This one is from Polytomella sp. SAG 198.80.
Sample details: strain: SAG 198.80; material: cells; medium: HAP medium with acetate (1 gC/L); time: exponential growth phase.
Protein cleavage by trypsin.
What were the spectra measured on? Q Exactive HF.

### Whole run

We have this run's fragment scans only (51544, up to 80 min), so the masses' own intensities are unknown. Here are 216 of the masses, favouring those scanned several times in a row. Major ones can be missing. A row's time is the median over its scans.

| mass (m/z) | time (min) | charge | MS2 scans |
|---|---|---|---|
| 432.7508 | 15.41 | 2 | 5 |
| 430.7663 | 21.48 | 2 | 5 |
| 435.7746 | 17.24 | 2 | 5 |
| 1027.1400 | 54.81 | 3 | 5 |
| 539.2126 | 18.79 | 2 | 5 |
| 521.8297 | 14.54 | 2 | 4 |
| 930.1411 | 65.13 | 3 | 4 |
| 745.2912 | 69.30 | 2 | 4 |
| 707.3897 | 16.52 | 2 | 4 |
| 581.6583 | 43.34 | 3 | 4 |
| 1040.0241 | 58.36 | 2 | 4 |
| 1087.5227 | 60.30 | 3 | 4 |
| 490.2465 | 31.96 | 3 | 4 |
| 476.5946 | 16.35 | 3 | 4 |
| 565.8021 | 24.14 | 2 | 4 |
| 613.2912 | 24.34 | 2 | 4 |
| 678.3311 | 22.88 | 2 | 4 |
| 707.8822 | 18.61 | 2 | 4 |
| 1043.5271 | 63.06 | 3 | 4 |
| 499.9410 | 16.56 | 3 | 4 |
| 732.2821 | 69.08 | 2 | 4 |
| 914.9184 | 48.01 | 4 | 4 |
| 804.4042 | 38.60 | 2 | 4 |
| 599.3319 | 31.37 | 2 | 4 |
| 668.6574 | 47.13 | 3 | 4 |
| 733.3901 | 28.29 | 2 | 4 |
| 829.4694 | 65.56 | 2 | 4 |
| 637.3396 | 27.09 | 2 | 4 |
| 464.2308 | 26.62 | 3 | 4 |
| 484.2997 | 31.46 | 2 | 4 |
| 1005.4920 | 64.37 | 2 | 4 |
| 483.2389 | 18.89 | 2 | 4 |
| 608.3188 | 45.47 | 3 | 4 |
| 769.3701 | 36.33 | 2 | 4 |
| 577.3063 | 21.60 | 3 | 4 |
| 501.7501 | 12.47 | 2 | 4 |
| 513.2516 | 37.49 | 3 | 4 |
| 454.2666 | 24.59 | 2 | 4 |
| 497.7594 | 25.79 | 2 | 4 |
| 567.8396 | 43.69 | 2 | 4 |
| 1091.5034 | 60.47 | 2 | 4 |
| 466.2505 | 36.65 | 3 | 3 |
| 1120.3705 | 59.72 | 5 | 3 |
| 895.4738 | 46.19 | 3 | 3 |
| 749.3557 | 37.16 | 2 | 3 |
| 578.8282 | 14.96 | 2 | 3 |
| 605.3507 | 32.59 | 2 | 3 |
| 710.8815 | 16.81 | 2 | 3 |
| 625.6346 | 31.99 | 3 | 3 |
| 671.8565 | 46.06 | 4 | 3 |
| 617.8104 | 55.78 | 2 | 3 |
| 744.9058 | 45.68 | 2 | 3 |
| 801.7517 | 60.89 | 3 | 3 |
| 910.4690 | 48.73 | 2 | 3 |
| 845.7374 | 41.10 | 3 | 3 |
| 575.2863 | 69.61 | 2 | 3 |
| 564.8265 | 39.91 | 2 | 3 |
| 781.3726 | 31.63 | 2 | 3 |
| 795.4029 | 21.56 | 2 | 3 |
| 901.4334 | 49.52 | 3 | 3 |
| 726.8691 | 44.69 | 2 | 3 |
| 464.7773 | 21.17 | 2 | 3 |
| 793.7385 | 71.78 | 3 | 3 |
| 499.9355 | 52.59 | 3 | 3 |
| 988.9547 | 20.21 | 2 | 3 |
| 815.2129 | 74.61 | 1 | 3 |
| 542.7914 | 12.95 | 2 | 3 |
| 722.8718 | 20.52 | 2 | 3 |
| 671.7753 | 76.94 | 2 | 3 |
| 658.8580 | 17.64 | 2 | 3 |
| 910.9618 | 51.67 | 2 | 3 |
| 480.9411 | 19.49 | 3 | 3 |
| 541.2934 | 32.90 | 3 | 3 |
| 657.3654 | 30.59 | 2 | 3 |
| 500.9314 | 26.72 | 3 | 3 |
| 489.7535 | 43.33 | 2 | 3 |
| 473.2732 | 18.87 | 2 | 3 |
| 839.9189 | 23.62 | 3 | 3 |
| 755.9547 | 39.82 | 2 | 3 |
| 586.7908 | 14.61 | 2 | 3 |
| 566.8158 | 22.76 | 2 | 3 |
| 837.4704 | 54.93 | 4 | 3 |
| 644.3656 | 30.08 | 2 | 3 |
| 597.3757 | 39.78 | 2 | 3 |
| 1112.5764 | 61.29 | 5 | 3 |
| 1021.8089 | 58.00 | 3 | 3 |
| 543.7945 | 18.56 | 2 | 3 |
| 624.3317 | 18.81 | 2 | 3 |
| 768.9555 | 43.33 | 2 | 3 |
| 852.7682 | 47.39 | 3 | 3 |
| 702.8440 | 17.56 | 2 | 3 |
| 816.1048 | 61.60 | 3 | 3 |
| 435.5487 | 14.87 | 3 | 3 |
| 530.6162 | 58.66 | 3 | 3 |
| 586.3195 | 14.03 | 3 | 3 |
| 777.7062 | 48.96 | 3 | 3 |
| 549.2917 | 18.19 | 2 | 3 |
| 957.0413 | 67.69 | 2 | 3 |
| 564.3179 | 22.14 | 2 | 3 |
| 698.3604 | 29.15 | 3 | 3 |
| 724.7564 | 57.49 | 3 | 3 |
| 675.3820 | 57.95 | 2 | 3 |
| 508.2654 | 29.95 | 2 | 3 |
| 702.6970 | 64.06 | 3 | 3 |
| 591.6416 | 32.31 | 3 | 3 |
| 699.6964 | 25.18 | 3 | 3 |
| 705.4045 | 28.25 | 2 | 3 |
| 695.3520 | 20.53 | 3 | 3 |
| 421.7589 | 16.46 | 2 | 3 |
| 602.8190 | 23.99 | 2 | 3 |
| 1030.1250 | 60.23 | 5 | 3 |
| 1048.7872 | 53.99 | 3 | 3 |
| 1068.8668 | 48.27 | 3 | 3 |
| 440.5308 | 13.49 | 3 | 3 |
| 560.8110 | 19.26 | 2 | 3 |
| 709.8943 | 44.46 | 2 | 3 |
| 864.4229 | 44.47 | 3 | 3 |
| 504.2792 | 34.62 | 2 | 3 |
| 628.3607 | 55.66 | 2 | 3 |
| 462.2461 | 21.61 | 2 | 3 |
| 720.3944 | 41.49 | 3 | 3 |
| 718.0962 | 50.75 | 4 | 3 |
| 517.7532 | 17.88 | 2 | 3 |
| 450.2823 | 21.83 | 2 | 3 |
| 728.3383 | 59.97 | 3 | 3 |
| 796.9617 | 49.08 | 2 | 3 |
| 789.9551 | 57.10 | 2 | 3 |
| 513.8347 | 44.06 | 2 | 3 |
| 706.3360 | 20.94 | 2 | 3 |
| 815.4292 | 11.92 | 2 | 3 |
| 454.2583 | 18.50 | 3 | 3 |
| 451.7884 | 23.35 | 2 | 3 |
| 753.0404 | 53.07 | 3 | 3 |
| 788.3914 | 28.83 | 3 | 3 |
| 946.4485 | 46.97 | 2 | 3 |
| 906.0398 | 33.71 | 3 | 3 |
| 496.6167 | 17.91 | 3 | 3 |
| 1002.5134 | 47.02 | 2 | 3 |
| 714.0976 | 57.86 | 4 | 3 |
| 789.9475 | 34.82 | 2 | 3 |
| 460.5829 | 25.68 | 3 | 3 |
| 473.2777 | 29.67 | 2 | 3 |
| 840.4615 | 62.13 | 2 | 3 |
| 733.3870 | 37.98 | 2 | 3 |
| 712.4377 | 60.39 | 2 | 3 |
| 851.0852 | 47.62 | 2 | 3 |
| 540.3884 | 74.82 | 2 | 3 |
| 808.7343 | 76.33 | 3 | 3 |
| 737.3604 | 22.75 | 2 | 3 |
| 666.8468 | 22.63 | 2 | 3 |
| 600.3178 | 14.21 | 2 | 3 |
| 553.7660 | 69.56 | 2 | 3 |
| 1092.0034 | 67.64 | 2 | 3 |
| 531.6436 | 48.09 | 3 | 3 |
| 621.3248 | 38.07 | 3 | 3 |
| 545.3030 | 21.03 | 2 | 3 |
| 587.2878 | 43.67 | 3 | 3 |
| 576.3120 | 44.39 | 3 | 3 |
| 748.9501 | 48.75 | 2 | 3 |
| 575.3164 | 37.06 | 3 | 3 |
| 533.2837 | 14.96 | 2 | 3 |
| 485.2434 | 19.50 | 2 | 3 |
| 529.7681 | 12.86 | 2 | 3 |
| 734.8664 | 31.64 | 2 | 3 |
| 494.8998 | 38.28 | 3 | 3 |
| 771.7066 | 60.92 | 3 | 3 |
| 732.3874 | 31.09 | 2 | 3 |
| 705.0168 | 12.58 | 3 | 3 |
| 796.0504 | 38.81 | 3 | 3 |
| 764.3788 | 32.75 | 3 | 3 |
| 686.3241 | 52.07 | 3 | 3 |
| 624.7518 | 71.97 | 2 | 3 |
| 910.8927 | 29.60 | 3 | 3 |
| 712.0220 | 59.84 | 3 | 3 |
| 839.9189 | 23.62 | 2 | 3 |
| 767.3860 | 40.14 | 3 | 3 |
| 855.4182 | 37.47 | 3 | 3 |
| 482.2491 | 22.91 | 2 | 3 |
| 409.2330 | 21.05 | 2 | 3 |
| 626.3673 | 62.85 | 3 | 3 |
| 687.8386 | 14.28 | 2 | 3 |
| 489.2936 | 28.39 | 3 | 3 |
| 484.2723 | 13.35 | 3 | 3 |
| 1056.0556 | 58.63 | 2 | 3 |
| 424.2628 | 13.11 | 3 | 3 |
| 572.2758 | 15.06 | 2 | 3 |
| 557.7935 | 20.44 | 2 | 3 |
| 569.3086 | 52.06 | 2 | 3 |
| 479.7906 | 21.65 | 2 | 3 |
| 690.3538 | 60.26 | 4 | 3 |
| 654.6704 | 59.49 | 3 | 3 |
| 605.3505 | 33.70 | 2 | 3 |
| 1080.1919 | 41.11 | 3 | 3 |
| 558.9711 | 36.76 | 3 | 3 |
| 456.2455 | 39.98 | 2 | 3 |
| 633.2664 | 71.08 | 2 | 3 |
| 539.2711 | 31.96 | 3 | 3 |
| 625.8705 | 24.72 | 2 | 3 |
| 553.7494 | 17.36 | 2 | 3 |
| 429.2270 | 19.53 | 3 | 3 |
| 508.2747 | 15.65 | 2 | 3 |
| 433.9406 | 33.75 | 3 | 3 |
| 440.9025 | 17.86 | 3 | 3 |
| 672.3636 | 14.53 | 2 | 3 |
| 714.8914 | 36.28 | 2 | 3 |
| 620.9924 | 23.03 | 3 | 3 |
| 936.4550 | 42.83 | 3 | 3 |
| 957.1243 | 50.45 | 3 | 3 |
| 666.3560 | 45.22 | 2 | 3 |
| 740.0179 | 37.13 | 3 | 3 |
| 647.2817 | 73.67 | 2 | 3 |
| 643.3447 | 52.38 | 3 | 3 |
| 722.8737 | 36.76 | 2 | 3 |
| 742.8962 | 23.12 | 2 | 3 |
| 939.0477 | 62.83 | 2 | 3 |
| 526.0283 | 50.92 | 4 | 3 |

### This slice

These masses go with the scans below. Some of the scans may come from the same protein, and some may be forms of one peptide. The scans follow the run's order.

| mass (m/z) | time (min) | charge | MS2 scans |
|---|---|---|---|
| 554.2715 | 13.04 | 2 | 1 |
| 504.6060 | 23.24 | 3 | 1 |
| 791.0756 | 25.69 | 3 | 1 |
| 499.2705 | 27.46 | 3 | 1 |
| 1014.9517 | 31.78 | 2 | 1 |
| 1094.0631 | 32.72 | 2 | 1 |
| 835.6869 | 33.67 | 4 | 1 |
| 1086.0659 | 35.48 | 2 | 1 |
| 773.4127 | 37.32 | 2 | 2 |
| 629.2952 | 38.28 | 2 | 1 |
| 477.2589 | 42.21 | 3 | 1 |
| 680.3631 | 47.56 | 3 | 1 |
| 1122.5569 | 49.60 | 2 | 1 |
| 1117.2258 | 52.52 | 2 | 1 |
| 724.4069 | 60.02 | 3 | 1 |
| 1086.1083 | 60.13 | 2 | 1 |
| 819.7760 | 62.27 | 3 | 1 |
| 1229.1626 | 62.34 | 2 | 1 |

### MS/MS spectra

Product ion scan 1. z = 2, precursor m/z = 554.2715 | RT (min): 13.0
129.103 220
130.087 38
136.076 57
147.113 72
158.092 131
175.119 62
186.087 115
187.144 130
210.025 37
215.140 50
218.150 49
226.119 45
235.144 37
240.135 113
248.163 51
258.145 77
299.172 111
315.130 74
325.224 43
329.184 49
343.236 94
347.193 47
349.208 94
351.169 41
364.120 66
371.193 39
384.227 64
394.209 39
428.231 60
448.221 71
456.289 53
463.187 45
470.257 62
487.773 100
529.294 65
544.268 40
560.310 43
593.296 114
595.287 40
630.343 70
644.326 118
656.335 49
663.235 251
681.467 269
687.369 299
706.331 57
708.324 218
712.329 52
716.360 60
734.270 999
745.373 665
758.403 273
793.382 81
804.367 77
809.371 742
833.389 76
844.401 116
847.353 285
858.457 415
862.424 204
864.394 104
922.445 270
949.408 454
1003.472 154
Identified fragments:
147.113,y1
218.150,y2
347.193,y3
593.296,y5
708.324,y6
809.371,y7
186.087,b2
299.172,b3
129.103,y1-H2O
130.087,y1-NH3
329.184,y3-H2O
644.326,y6-CH4SO
745.373,y7-CH4SO
858.457,y8-CH4SO
158.092,a2
364.120,internal-TDM(ox)
463.187,internal-TDM(ox)V
Call: NAITDM(ox)VEAK, probability 99%

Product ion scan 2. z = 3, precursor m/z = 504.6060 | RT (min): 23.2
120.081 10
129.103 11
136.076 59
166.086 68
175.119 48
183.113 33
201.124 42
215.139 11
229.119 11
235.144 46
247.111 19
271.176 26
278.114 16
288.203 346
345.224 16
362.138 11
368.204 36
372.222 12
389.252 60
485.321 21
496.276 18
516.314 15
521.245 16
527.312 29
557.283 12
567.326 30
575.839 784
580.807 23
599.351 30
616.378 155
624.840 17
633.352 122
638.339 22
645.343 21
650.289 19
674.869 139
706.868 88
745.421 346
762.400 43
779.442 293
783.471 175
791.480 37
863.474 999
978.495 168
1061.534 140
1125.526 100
Identified fragments:
175.119,y1
288.203,y2
516.314,y4
783.471,y7
527.312,y9++
575.839,y10++
633.352,y11++
706.868,y12++
247.111,b2
362.138,b3
271.176,y2-NH3
567.326,y10-NH3++
624.840,y11-NH3++
674.869,y12-CH4SO++
183.113,b2-CH4SO
368.204,internal-PNR
496.276,internal-PGLLD
Call: VM(ox)DPNRPGLLDLR, probability 99%

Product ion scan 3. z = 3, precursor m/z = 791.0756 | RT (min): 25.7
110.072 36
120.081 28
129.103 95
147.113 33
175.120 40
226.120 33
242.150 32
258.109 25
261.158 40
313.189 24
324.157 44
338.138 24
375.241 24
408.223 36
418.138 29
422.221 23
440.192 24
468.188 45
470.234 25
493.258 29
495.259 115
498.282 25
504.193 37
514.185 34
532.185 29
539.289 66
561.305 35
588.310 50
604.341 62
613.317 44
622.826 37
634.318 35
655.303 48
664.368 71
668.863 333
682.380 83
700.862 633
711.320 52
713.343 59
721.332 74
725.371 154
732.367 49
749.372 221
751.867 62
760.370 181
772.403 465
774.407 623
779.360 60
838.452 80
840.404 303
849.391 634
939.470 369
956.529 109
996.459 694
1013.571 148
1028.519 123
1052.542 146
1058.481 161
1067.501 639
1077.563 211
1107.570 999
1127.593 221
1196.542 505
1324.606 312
Identified fragments:
147.113,y1
261.158,y2
408.223,y3
495.259,y4
1107.570,y10
622.826,y11++
700.862,y13++
772.403,b6
422.221,b7++
1028.519,b9
1127.593,b10
129.103,y1-H2O
313.189,internal-LAQ
418.138,internal-C(cam)QE
613.317,internal-PTVISD
110.072,Imm-H
120.081,Imm-F
Call: KC(cam)QELLAQGVHPTVISDSFNK, probability 99%

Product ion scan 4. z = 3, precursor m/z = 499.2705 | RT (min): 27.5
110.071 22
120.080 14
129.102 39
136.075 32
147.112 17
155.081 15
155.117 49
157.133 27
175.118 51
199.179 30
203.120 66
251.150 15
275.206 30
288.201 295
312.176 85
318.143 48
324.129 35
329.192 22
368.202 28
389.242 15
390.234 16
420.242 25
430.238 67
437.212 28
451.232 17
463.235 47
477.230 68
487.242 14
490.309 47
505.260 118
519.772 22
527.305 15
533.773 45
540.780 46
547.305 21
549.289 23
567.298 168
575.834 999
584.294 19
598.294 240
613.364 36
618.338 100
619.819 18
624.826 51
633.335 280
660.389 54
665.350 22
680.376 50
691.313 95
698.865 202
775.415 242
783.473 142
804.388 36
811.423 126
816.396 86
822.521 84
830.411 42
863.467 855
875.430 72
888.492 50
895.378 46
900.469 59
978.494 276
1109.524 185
Against scan 2, this peptide measures about 16.01 Da lighter. The peaks in common include that scan's y1, y2, y7, y9++ and y10++. Shifted by that mass, divided by the ion's charge: scan 2's y12++ to 698.865.
Identified fragments:
175.118,y1
288.201,y2
783.473,y7
527.305,y9++
575.834,y10++
633.335,y11++
698.865,y12++
624.826,y11-NH3++
203.120,a2
318.143,a3
368.202,internal-PNR
Call: VMDPNRPGLLDLR, probability 99%

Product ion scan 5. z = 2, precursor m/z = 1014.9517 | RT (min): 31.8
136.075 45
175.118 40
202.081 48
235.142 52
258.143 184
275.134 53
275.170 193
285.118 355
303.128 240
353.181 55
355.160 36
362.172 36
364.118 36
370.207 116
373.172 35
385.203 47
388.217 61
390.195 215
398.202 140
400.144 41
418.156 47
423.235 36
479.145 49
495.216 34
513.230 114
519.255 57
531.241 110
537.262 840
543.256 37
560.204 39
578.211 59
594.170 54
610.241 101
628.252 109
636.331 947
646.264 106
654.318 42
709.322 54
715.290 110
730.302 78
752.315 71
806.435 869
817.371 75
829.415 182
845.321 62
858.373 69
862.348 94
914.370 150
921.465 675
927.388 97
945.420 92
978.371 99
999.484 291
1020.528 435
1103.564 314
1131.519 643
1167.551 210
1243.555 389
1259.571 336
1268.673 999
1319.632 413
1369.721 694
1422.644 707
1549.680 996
Identified fragments:
275.170,y2
390.195,y3
537.262,y4
636.331,y5
806.435,y7
921.465,y8
1020.528,y9
1167.551,y10
202.081,b3
303.128,b4
531.241,b6
646.264,b7
862.348,b9
258.143,y2-NH3
373.172,y3-NH3
519.255,y4-H2O
1103.564,y10-CH4SO
1319.632,y12-CH4SO
285.118,b4-H2O
398.202,b5-H2O
513.230,b6-H2O
628.252,b7-H2O
715.290,b8-H2O
275.134,a4
362.172,internal-VFD
364.118,internal-SEM(ox)
385.203,internal-VDGI
Call: SGGTIDDSEM(ox)VDGIVFDQK, probability 99%

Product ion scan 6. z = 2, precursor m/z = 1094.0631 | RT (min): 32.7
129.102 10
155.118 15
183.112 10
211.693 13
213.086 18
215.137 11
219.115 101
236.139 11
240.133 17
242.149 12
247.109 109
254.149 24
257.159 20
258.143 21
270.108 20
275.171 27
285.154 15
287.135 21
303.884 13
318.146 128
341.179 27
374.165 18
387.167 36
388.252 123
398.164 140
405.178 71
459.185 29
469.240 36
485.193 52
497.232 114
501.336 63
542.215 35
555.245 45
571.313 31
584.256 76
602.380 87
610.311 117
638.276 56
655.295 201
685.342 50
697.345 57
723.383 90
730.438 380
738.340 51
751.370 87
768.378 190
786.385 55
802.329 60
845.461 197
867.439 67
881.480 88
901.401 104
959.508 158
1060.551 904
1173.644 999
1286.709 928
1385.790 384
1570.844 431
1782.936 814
Identified fragments:
275.171,y2
388.252,y3
501.336,y4
602.380,y5
730.438,y7
845.461,y8
959.508,y9
1060.551,y10
1173.644,y11
1286.709,y12
1385.790,y13
1570.844,y15
1782.936,y17
247.109,b2
318.146,b3
405.178,b4
802.329,b8
901.401,b9
129.102,y1-H2O
257.159,y2-H2O
258.143,y2-NH3
183.112,b2-CH4SO
254.149,b3-CH4SO
341.179,b4-CH4SO
387.167,b4-H2O
738.340,b8-CH4SO
219.115,a2
213.086,internal-PD
215.137,internal-IT
242.149,internal-LQ
270.108,internal-PDG
285.154,internal-GQV
398.164,internal-PDGQ
497.232,internal-PDGQV
610.311,internal-PDGQVI
Call: M(ox)VASPDGQVIITNDGATILQK, probability 99%

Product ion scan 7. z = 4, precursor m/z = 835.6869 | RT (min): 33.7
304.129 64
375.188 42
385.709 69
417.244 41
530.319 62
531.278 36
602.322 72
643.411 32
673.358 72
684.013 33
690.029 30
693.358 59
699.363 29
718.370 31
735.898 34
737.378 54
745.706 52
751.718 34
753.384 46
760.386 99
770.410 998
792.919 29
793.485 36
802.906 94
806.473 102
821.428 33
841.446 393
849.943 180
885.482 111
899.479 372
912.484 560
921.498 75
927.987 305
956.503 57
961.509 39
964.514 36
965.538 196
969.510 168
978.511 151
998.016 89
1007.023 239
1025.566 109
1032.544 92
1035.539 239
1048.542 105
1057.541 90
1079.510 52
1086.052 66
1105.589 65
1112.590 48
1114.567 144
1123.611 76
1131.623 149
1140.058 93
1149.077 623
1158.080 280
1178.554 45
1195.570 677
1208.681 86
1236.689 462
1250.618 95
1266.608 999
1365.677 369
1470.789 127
Identified fragments:
531.278,y5
602.322,y6
673.358,y7
770.410,y8
385.709,y8++
841.446,y9
912.484,y10
1025.566,y11
1112.590,y12
793.485,b7
965.538,b9
1123.611,b11
1236.689,b12
1470.789,b14
735.898,b14++
792.919,b16++
821.428,b17++
849.943,b18++
899.479,b19++
927.987,b20++
978.511,b21++
1007.023,b22++
1057.541,b23++
1086.052,b24++
1114.567,b25++
1158.080,b26++
753.384,y8-NH3
417.244,b8-NH3++
1105.589,b11-H2O
969.510,b21-H2O++
998.016,b22-H2O++
1048.542,b23-H2O++
1149.077,b26-H2O++
Call: DVVRPLIGDGTLPHGGGGVGTGTGGSLAAPAAGEIGR, probability 99%
Another precursor seems to contribute: VGM(ox)VAC(cam)NDYLLLER, charge 2, m/z 834.90; its peaks: b3 304.129, y5 643.411, y6 806.473, y7 921.498, y8 1035.539, y9 1195.570, y10 1266.608, y11 1365.677

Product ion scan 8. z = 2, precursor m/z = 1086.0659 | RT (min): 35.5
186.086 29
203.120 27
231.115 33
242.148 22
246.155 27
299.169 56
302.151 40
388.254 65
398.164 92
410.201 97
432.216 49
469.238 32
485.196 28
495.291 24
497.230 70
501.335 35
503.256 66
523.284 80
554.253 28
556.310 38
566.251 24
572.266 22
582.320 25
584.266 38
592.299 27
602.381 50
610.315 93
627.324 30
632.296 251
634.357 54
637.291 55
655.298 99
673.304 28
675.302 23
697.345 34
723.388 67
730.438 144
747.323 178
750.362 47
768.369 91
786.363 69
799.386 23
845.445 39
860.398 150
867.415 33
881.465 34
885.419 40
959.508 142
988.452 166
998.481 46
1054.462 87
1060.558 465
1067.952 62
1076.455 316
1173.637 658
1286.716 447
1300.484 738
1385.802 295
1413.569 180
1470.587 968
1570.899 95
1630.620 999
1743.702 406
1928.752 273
Against scan 6, the neutral mass is about 15.99 Da lighter. The peaks in common include scan 6's y4, y5, y7, y9, y10, y11, y12 and y13. Moved by the same mass: scan 6's b2 to 231.115, b3 to 302.151, b9 to 885.419.
Identified fragments:
388.254,y3
501.335,y4
602.381,y5
730.438,y7
959.508,y9
1060.558,y10
1173.637,y11
1286.716,y12
1385.802,y13
231.115,b2
302.151,b3
885.419,b9
998.481,b10
203.120,a2
398.164,internal-PDGQ
497.230,internal-PDGQV
610.315,internal-PDGQVI
Call: MVASPDGQVIITNDGATILQK, probability 99%

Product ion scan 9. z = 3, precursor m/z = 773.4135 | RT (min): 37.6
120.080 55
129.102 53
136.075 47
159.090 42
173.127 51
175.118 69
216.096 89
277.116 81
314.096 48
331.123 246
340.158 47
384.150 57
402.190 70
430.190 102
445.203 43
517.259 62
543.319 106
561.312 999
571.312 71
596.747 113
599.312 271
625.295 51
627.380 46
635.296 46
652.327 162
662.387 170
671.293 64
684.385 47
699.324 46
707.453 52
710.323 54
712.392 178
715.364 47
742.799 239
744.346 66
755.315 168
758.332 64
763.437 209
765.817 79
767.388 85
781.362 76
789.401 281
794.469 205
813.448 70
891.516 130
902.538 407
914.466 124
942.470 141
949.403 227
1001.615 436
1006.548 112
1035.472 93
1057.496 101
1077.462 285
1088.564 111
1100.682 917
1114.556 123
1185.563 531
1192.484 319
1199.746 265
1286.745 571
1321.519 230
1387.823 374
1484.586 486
Identified fragments:
902.538,y8
1001.615,y9
1100.682,y10
1199.746,y11
1387.823,y13
216.096,b2
331.123,b3
430.190,b4
129.102,y1-H2O
314.096,b3-NH3
755.315,b8-NH3
Call: SQDVVAGDGTTSVVVIC(cam)GALLKK as its M+1 isotope, probability 90%

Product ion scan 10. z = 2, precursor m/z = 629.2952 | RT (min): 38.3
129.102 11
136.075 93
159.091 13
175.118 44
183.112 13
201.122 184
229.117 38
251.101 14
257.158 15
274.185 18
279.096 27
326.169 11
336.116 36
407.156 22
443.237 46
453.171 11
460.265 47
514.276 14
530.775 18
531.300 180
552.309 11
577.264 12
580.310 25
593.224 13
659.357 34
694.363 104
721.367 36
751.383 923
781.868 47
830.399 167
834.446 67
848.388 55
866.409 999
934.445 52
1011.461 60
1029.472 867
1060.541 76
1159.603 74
Identified fragments:
175.118,y1
274.185,y2
460.265,y3
531.300,y4
694.363,y5
751.383,y6
866.409,y7
1029.472,y8
229.117,b2
257.158,y2-NH3
443.237,y3-NH3
514.276,y4-NH3
1011.461,y8-H2O
201.122,a2
251.101,internal-YD-CO
279.096,internal-YD
336.116,internal-YDG
407.156,internal-DGYA
136.075,Imm-Y
159.091,Imm-W
Call: DLYDGYAWVR, probability 99%

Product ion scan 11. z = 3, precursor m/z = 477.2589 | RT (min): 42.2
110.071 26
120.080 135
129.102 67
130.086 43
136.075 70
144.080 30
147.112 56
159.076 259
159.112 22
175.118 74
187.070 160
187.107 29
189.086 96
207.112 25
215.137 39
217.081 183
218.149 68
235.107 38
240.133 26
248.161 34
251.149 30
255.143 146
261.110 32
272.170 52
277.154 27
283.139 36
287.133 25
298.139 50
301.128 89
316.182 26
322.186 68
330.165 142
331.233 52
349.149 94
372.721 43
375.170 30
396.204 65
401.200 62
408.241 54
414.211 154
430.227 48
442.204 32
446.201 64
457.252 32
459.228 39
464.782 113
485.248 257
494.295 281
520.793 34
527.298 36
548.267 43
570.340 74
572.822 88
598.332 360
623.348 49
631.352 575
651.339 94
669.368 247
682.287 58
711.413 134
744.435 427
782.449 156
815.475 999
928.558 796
Identified fragments:
147.112,y1
218.149,y2
331.233,y3
494.295,y4
631.352,y5
316.182,y5++
744.435,y6
372.721,y6++
815.475,y7
408.241,y7++
928.558,y8
464.782,y8++
572.822,y10++
187.070,b2
129.102,y1-H2O
130.086,y1-NH3
520.793,y9-NH3++
159.076,a2
159.112,internal-VS-CO
187.107,internal-VS
189.086,internal-SE-CO
217.081,internal-SE
251.149,internal-LH
277.154,internal-YL
301.128,internal-HY
322.186,internal-ALH
330.165,internal-SEL
401.200,internal-SELA
414.211,internal-LHY
485.248,internal-ALHY
527.298,internal-LHYL
110.071,Imm-H
136.075,Imm-Y
Call: DAVSELALHYLAK, probability 99%

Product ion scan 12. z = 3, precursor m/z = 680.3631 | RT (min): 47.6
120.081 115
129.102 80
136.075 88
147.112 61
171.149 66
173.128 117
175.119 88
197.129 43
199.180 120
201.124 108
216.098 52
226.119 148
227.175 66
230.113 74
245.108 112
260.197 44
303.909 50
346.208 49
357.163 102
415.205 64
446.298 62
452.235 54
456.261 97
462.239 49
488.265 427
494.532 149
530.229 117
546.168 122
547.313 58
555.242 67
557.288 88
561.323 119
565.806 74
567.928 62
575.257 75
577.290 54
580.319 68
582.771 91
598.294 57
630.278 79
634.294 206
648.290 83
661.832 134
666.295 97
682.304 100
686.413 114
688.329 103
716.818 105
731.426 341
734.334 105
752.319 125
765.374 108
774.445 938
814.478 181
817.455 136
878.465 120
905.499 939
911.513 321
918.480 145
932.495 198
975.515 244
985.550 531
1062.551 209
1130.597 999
Identified fragments:
147.112,y1
260.197,y2
446.298,y4
561.323,y5
731.426,y7
878.465,y8
975.515,y9
488.265,y9++
1062.551,y10
577.290,b5
129.102,y1-H2O
911.513,y9-CH4SO
456.261,y9-CH4SO++
734.334,b7-NH3
171.149,a2
136.075,Imm-Y
Call: VVSQYSSLLSPM(ox)AVDSVLK, probability 99%

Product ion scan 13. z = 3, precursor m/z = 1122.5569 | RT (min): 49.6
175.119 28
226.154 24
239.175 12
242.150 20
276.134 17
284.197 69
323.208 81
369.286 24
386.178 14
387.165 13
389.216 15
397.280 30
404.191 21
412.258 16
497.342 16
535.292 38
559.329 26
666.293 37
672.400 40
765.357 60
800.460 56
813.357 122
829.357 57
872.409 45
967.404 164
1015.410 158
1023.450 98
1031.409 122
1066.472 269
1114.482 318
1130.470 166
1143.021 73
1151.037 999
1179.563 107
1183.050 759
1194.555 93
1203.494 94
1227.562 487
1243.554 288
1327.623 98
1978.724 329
Identified fragments:
175.119,y1
666.293,y5
829.357,y6
1031.409,y8
1130.470,y9
1243.554,y10
1183.050,y20++
284.197,b3
397.280,b4
672.400,b6
800.460,b7
765.357,y6-CH4SO
967.404,y8-CH4SO
1179.563,y10-CH4SO
1151.037,y20-CH4SO++
369.286,a4
323.208,internal-PPK
389.216,internal-IQF
404.191,internal-QFQ
412.258,internal-GLIQ
Call: IGLIQFQISPPKPDMENNVIVSDYTQM(ox)DR as its M+1 isotope, probability 50%; else IGLIQFQISPPKPDM(ox)ENNVIVSDYTQMDR as its M+1 isotope, probability 40%; else anything else, probability 10%
The site of the modification is ambiguous.

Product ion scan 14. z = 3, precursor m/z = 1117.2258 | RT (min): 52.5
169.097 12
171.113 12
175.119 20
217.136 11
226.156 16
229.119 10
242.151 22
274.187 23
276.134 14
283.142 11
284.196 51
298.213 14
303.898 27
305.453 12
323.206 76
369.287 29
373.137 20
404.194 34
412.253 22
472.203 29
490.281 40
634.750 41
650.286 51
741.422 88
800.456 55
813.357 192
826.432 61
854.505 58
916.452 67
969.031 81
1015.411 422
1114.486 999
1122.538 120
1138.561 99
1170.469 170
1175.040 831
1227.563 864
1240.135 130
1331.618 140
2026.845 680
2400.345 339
Identified fragments:
175.119,y1
650.286,y5
813.357,y6
1015.411,y8
1114.486,y9
1227.563,y10
2026.845,y17
1175.040,y20++
171.113,b2
284.196,b3
800.456,b7
226.156,internal-PK
242.151,internal-IQ
276.134,internal-QF
323.206,internal-PPK
404.194,internal-QFQ
412.253,internal-GLIQ
Call: IGLIQFQISPPKPDMENNVIVSDYTQMDR as its M+1 isotope, probability 90%

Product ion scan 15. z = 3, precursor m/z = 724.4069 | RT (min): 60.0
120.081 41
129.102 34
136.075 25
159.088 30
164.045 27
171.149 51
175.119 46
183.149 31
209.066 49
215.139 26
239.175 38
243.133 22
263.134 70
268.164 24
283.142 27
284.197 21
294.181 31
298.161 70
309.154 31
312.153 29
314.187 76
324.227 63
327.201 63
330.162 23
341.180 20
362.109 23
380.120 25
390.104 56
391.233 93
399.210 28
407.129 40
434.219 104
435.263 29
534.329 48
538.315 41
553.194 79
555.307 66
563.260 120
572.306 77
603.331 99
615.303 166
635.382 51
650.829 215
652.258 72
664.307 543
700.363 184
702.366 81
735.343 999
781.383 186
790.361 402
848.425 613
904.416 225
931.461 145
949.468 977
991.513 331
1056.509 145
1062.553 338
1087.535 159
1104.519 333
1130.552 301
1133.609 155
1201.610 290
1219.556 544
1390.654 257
Identified fragments:
175.119,y1
434.219,y3
563.260,y4
664.307,y5
735.343,y6
848.425,y7
949.468,y8
1062.553,y9
1133.609,y10
327.201,b3
931.461,y8-H2O
171.149,a2
215.139,internal-LT
324.227,internal-PLL
Call: VVQPLLVTTSALTLATEC(cam)VR, probability 99%

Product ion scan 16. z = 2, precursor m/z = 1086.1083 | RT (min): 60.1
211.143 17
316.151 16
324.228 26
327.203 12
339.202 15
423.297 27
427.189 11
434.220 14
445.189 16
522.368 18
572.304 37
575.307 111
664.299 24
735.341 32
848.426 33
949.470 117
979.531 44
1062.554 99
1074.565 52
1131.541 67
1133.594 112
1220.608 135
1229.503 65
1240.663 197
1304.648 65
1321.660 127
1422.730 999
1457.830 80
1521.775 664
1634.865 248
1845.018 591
The same neutral mass as scan 15, in a different charge state and at about the same time. The peaks in common include that scan's b3, y3, y5, y6, y7, y8, y9 and y10.
Identified fragments:
434.220,y3
664.299,y5
735.341,y6
848.426,y7
949.470,y8
1062.554,y9
1133.594,y10
1220.608,y11
1321.660,y12
1422.730,y13
1521.775,y14
1634.865,y15
1845.018,y17
327.203,b3
1304.648,y12-NH3
211.143,internal-PL
324.228,internal-PLL
339.202,internal-QPL
423.297,internal-PLLV
Call: VVQPLLVTTSALTLATEC(cam)VR, probability 99%

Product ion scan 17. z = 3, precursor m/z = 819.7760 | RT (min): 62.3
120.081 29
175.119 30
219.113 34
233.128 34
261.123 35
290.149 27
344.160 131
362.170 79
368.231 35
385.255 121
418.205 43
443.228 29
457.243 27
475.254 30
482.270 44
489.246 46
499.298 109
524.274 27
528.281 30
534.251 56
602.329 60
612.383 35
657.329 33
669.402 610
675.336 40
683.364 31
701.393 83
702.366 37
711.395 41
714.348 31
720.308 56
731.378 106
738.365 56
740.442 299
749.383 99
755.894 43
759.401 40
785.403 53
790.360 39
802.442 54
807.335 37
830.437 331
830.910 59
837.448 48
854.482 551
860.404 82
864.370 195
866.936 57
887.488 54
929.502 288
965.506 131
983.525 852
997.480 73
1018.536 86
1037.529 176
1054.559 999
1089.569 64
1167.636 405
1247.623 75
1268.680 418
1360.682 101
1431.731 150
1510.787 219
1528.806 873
Identified fragments:
175.119,y1
385.255,y3
499.298,y4
612.383,y5
669.402,y6
740.442,y7
854.482,y8
983.525,y9
1054.559,y10
1167.636,y11
1268.680,y12
1528.806,y14
219.113,b2
290.149,b3
418.205,b4
489.246,b5
602.329,b6
731.378,b7
830.437,b8
929.502,b9
368.231,y3-NH3
482.270,y4-NH3
837.448,y8-NH3
965.506,y9-H2O
1037.529,y10-NH3
1510.787,y14-H2O
755.894,y14-H2O++
714.348,b7-NH3
802.442,a8
233.128,internal-PY-CO
261.123,internal-PY
344.160,internal-PYT-H2O
362.170,internal-PYT
475.254,internal-PYTL
675.336,internal-PYTLAE
120.081,Imm-F
Call: AFAQALEVVPYTLAENAGLNPIR, probability 99%

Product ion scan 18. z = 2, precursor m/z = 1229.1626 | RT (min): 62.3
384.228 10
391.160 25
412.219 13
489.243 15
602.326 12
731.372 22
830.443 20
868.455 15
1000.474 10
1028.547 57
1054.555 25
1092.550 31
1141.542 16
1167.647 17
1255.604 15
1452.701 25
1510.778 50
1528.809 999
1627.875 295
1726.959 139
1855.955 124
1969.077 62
Same neutral mass as scan 17, at another charge and at about the same time. Shared peaks include scan 17's b5, b6, b7, b8, y10, y11 and y14.
Identified fragments:
1054.555,y10
1167.647,y11
1528.809,y14
1627.875,y15
1726.959,y16
1855.955,y17
1969.077,y18
489.243,b5
602.326,b6
731.372,b7
830.443,b8
1510.778,y14-H2O
Call: AFAQALEVVPYTLAENAGLNPIR, probability 90%

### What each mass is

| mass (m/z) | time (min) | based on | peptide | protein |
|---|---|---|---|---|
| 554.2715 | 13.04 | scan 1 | NAITDM(ox)VEAK | T-complex protein 1 subunit delta (A0A7S0VJK2) |
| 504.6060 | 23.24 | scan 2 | VM(ox)DPNRPGLLDLR | T-complex protein 1 subunit delta (A0A7S0VJK2) |
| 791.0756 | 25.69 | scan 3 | KC(cam)QELLAQGVHPTVISDSFNK | T-complex protein 1 subunit delta (A0A7S0VJK2) |
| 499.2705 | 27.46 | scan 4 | VMDPNRPGLLDLR | T-complex protein 1 subunit delta (A0A7S0VJK2) |
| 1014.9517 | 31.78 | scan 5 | SGGTIDDSEM(ox)VDGIVFDQK | T-complex protein 1 subunit delta (A0A7S0VJK2) |
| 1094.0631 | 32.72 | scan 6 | M(ox)VASPDGQVIITNDGATILQK | T-complex protein 1 subunit delta (A0A7S0VJK2) |
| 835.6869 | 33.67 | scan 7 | DVVRPLIGDGTLPHGGGGVGTGTGGSLAAPAAGEIGR | Uncharacterized protein (A0A7S0YKC6) |
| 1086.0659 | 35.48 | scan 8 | MVASPDGQVIITNDGATILQK | T-complex protein 1 subunit delta (A0A7S0VJK2) |
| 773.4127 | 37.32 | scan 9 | SQDVVAGDGTTSVVVIC(cam)GALLKK as its M+1 isotope | T-complex protein 1 subunit delta (A0A7S0VJK2) |
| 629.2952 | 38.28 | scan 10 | DLYDGYAWVR | Uncharacterized protein (A0A7S0YKC6) |
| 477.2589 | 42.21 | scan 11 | DAVSELALHYLAK | T-complex protein 1 subunit delta (A0A7S0VJK2) |
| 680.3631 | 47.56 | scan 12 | VVSQYSSLLSPM(ox)AVDSVLK | T-complex protein 1 subunit delta (A0A7S0VJK2) |
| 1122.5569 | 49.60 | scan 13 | IGLIQFQISPPKPDMENNVIVSDYTQM(ox)DR as its M+1 isotope (site uncertain) | T-complex protein 1 subunit delta (A0A7S0VJK2) |
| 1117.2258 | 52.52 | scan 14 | IGLIQFQISPPKPDMENNVIVSDYTQMDR as its M+1 isotope | T-complex protein 1 subunit delta (A0A7S0VJK2) |
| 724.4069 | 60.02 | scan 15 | VVQPLLVTTSALTLATEC(cam)VR | T-complex protein 1 subunit delta (A0A7S0VJK2) |
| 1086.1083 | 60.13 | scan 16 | VVQPLLVTTSALTLATEC(cam)VR | T-complex protein 1 subunit delta (A0A7S0VJK2) |
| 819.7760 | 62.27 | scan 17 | AFAQALEVVPYTLAENAGLNPIR | T-complex protein 1 subunit delta (A0A7S0VJK2) |
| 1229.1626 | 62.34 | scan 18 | AFAQALEVVPYTLAENAGLNPIR | T-complex protein 1 subunit delta (A0A7S0VJK2) |

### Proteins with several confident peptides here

- Scans 1, 2, 3, 4, 5, 6, 8, 9, 11, 12, 13, 14, 15, 16, 17 and 18: 11 peptides of T-complex protein 1 subunit delta (PPAR00522_LOCUS16894, A0A7S0VJK2, Polytomella parva). These scans cover residues 47-67, 84-126, 162-193, 201-219, 235-263, 296-308, 441-463 and 486-515 of its 527 residues.
- Scans 7 and 10: 2 peptides of Uncharacterized protein (PPAR00522_LOCUS11333, A0A7S0YKC6, Polytomella parva). These scans cover residues 35-44 and 98-134 of its 258 residues.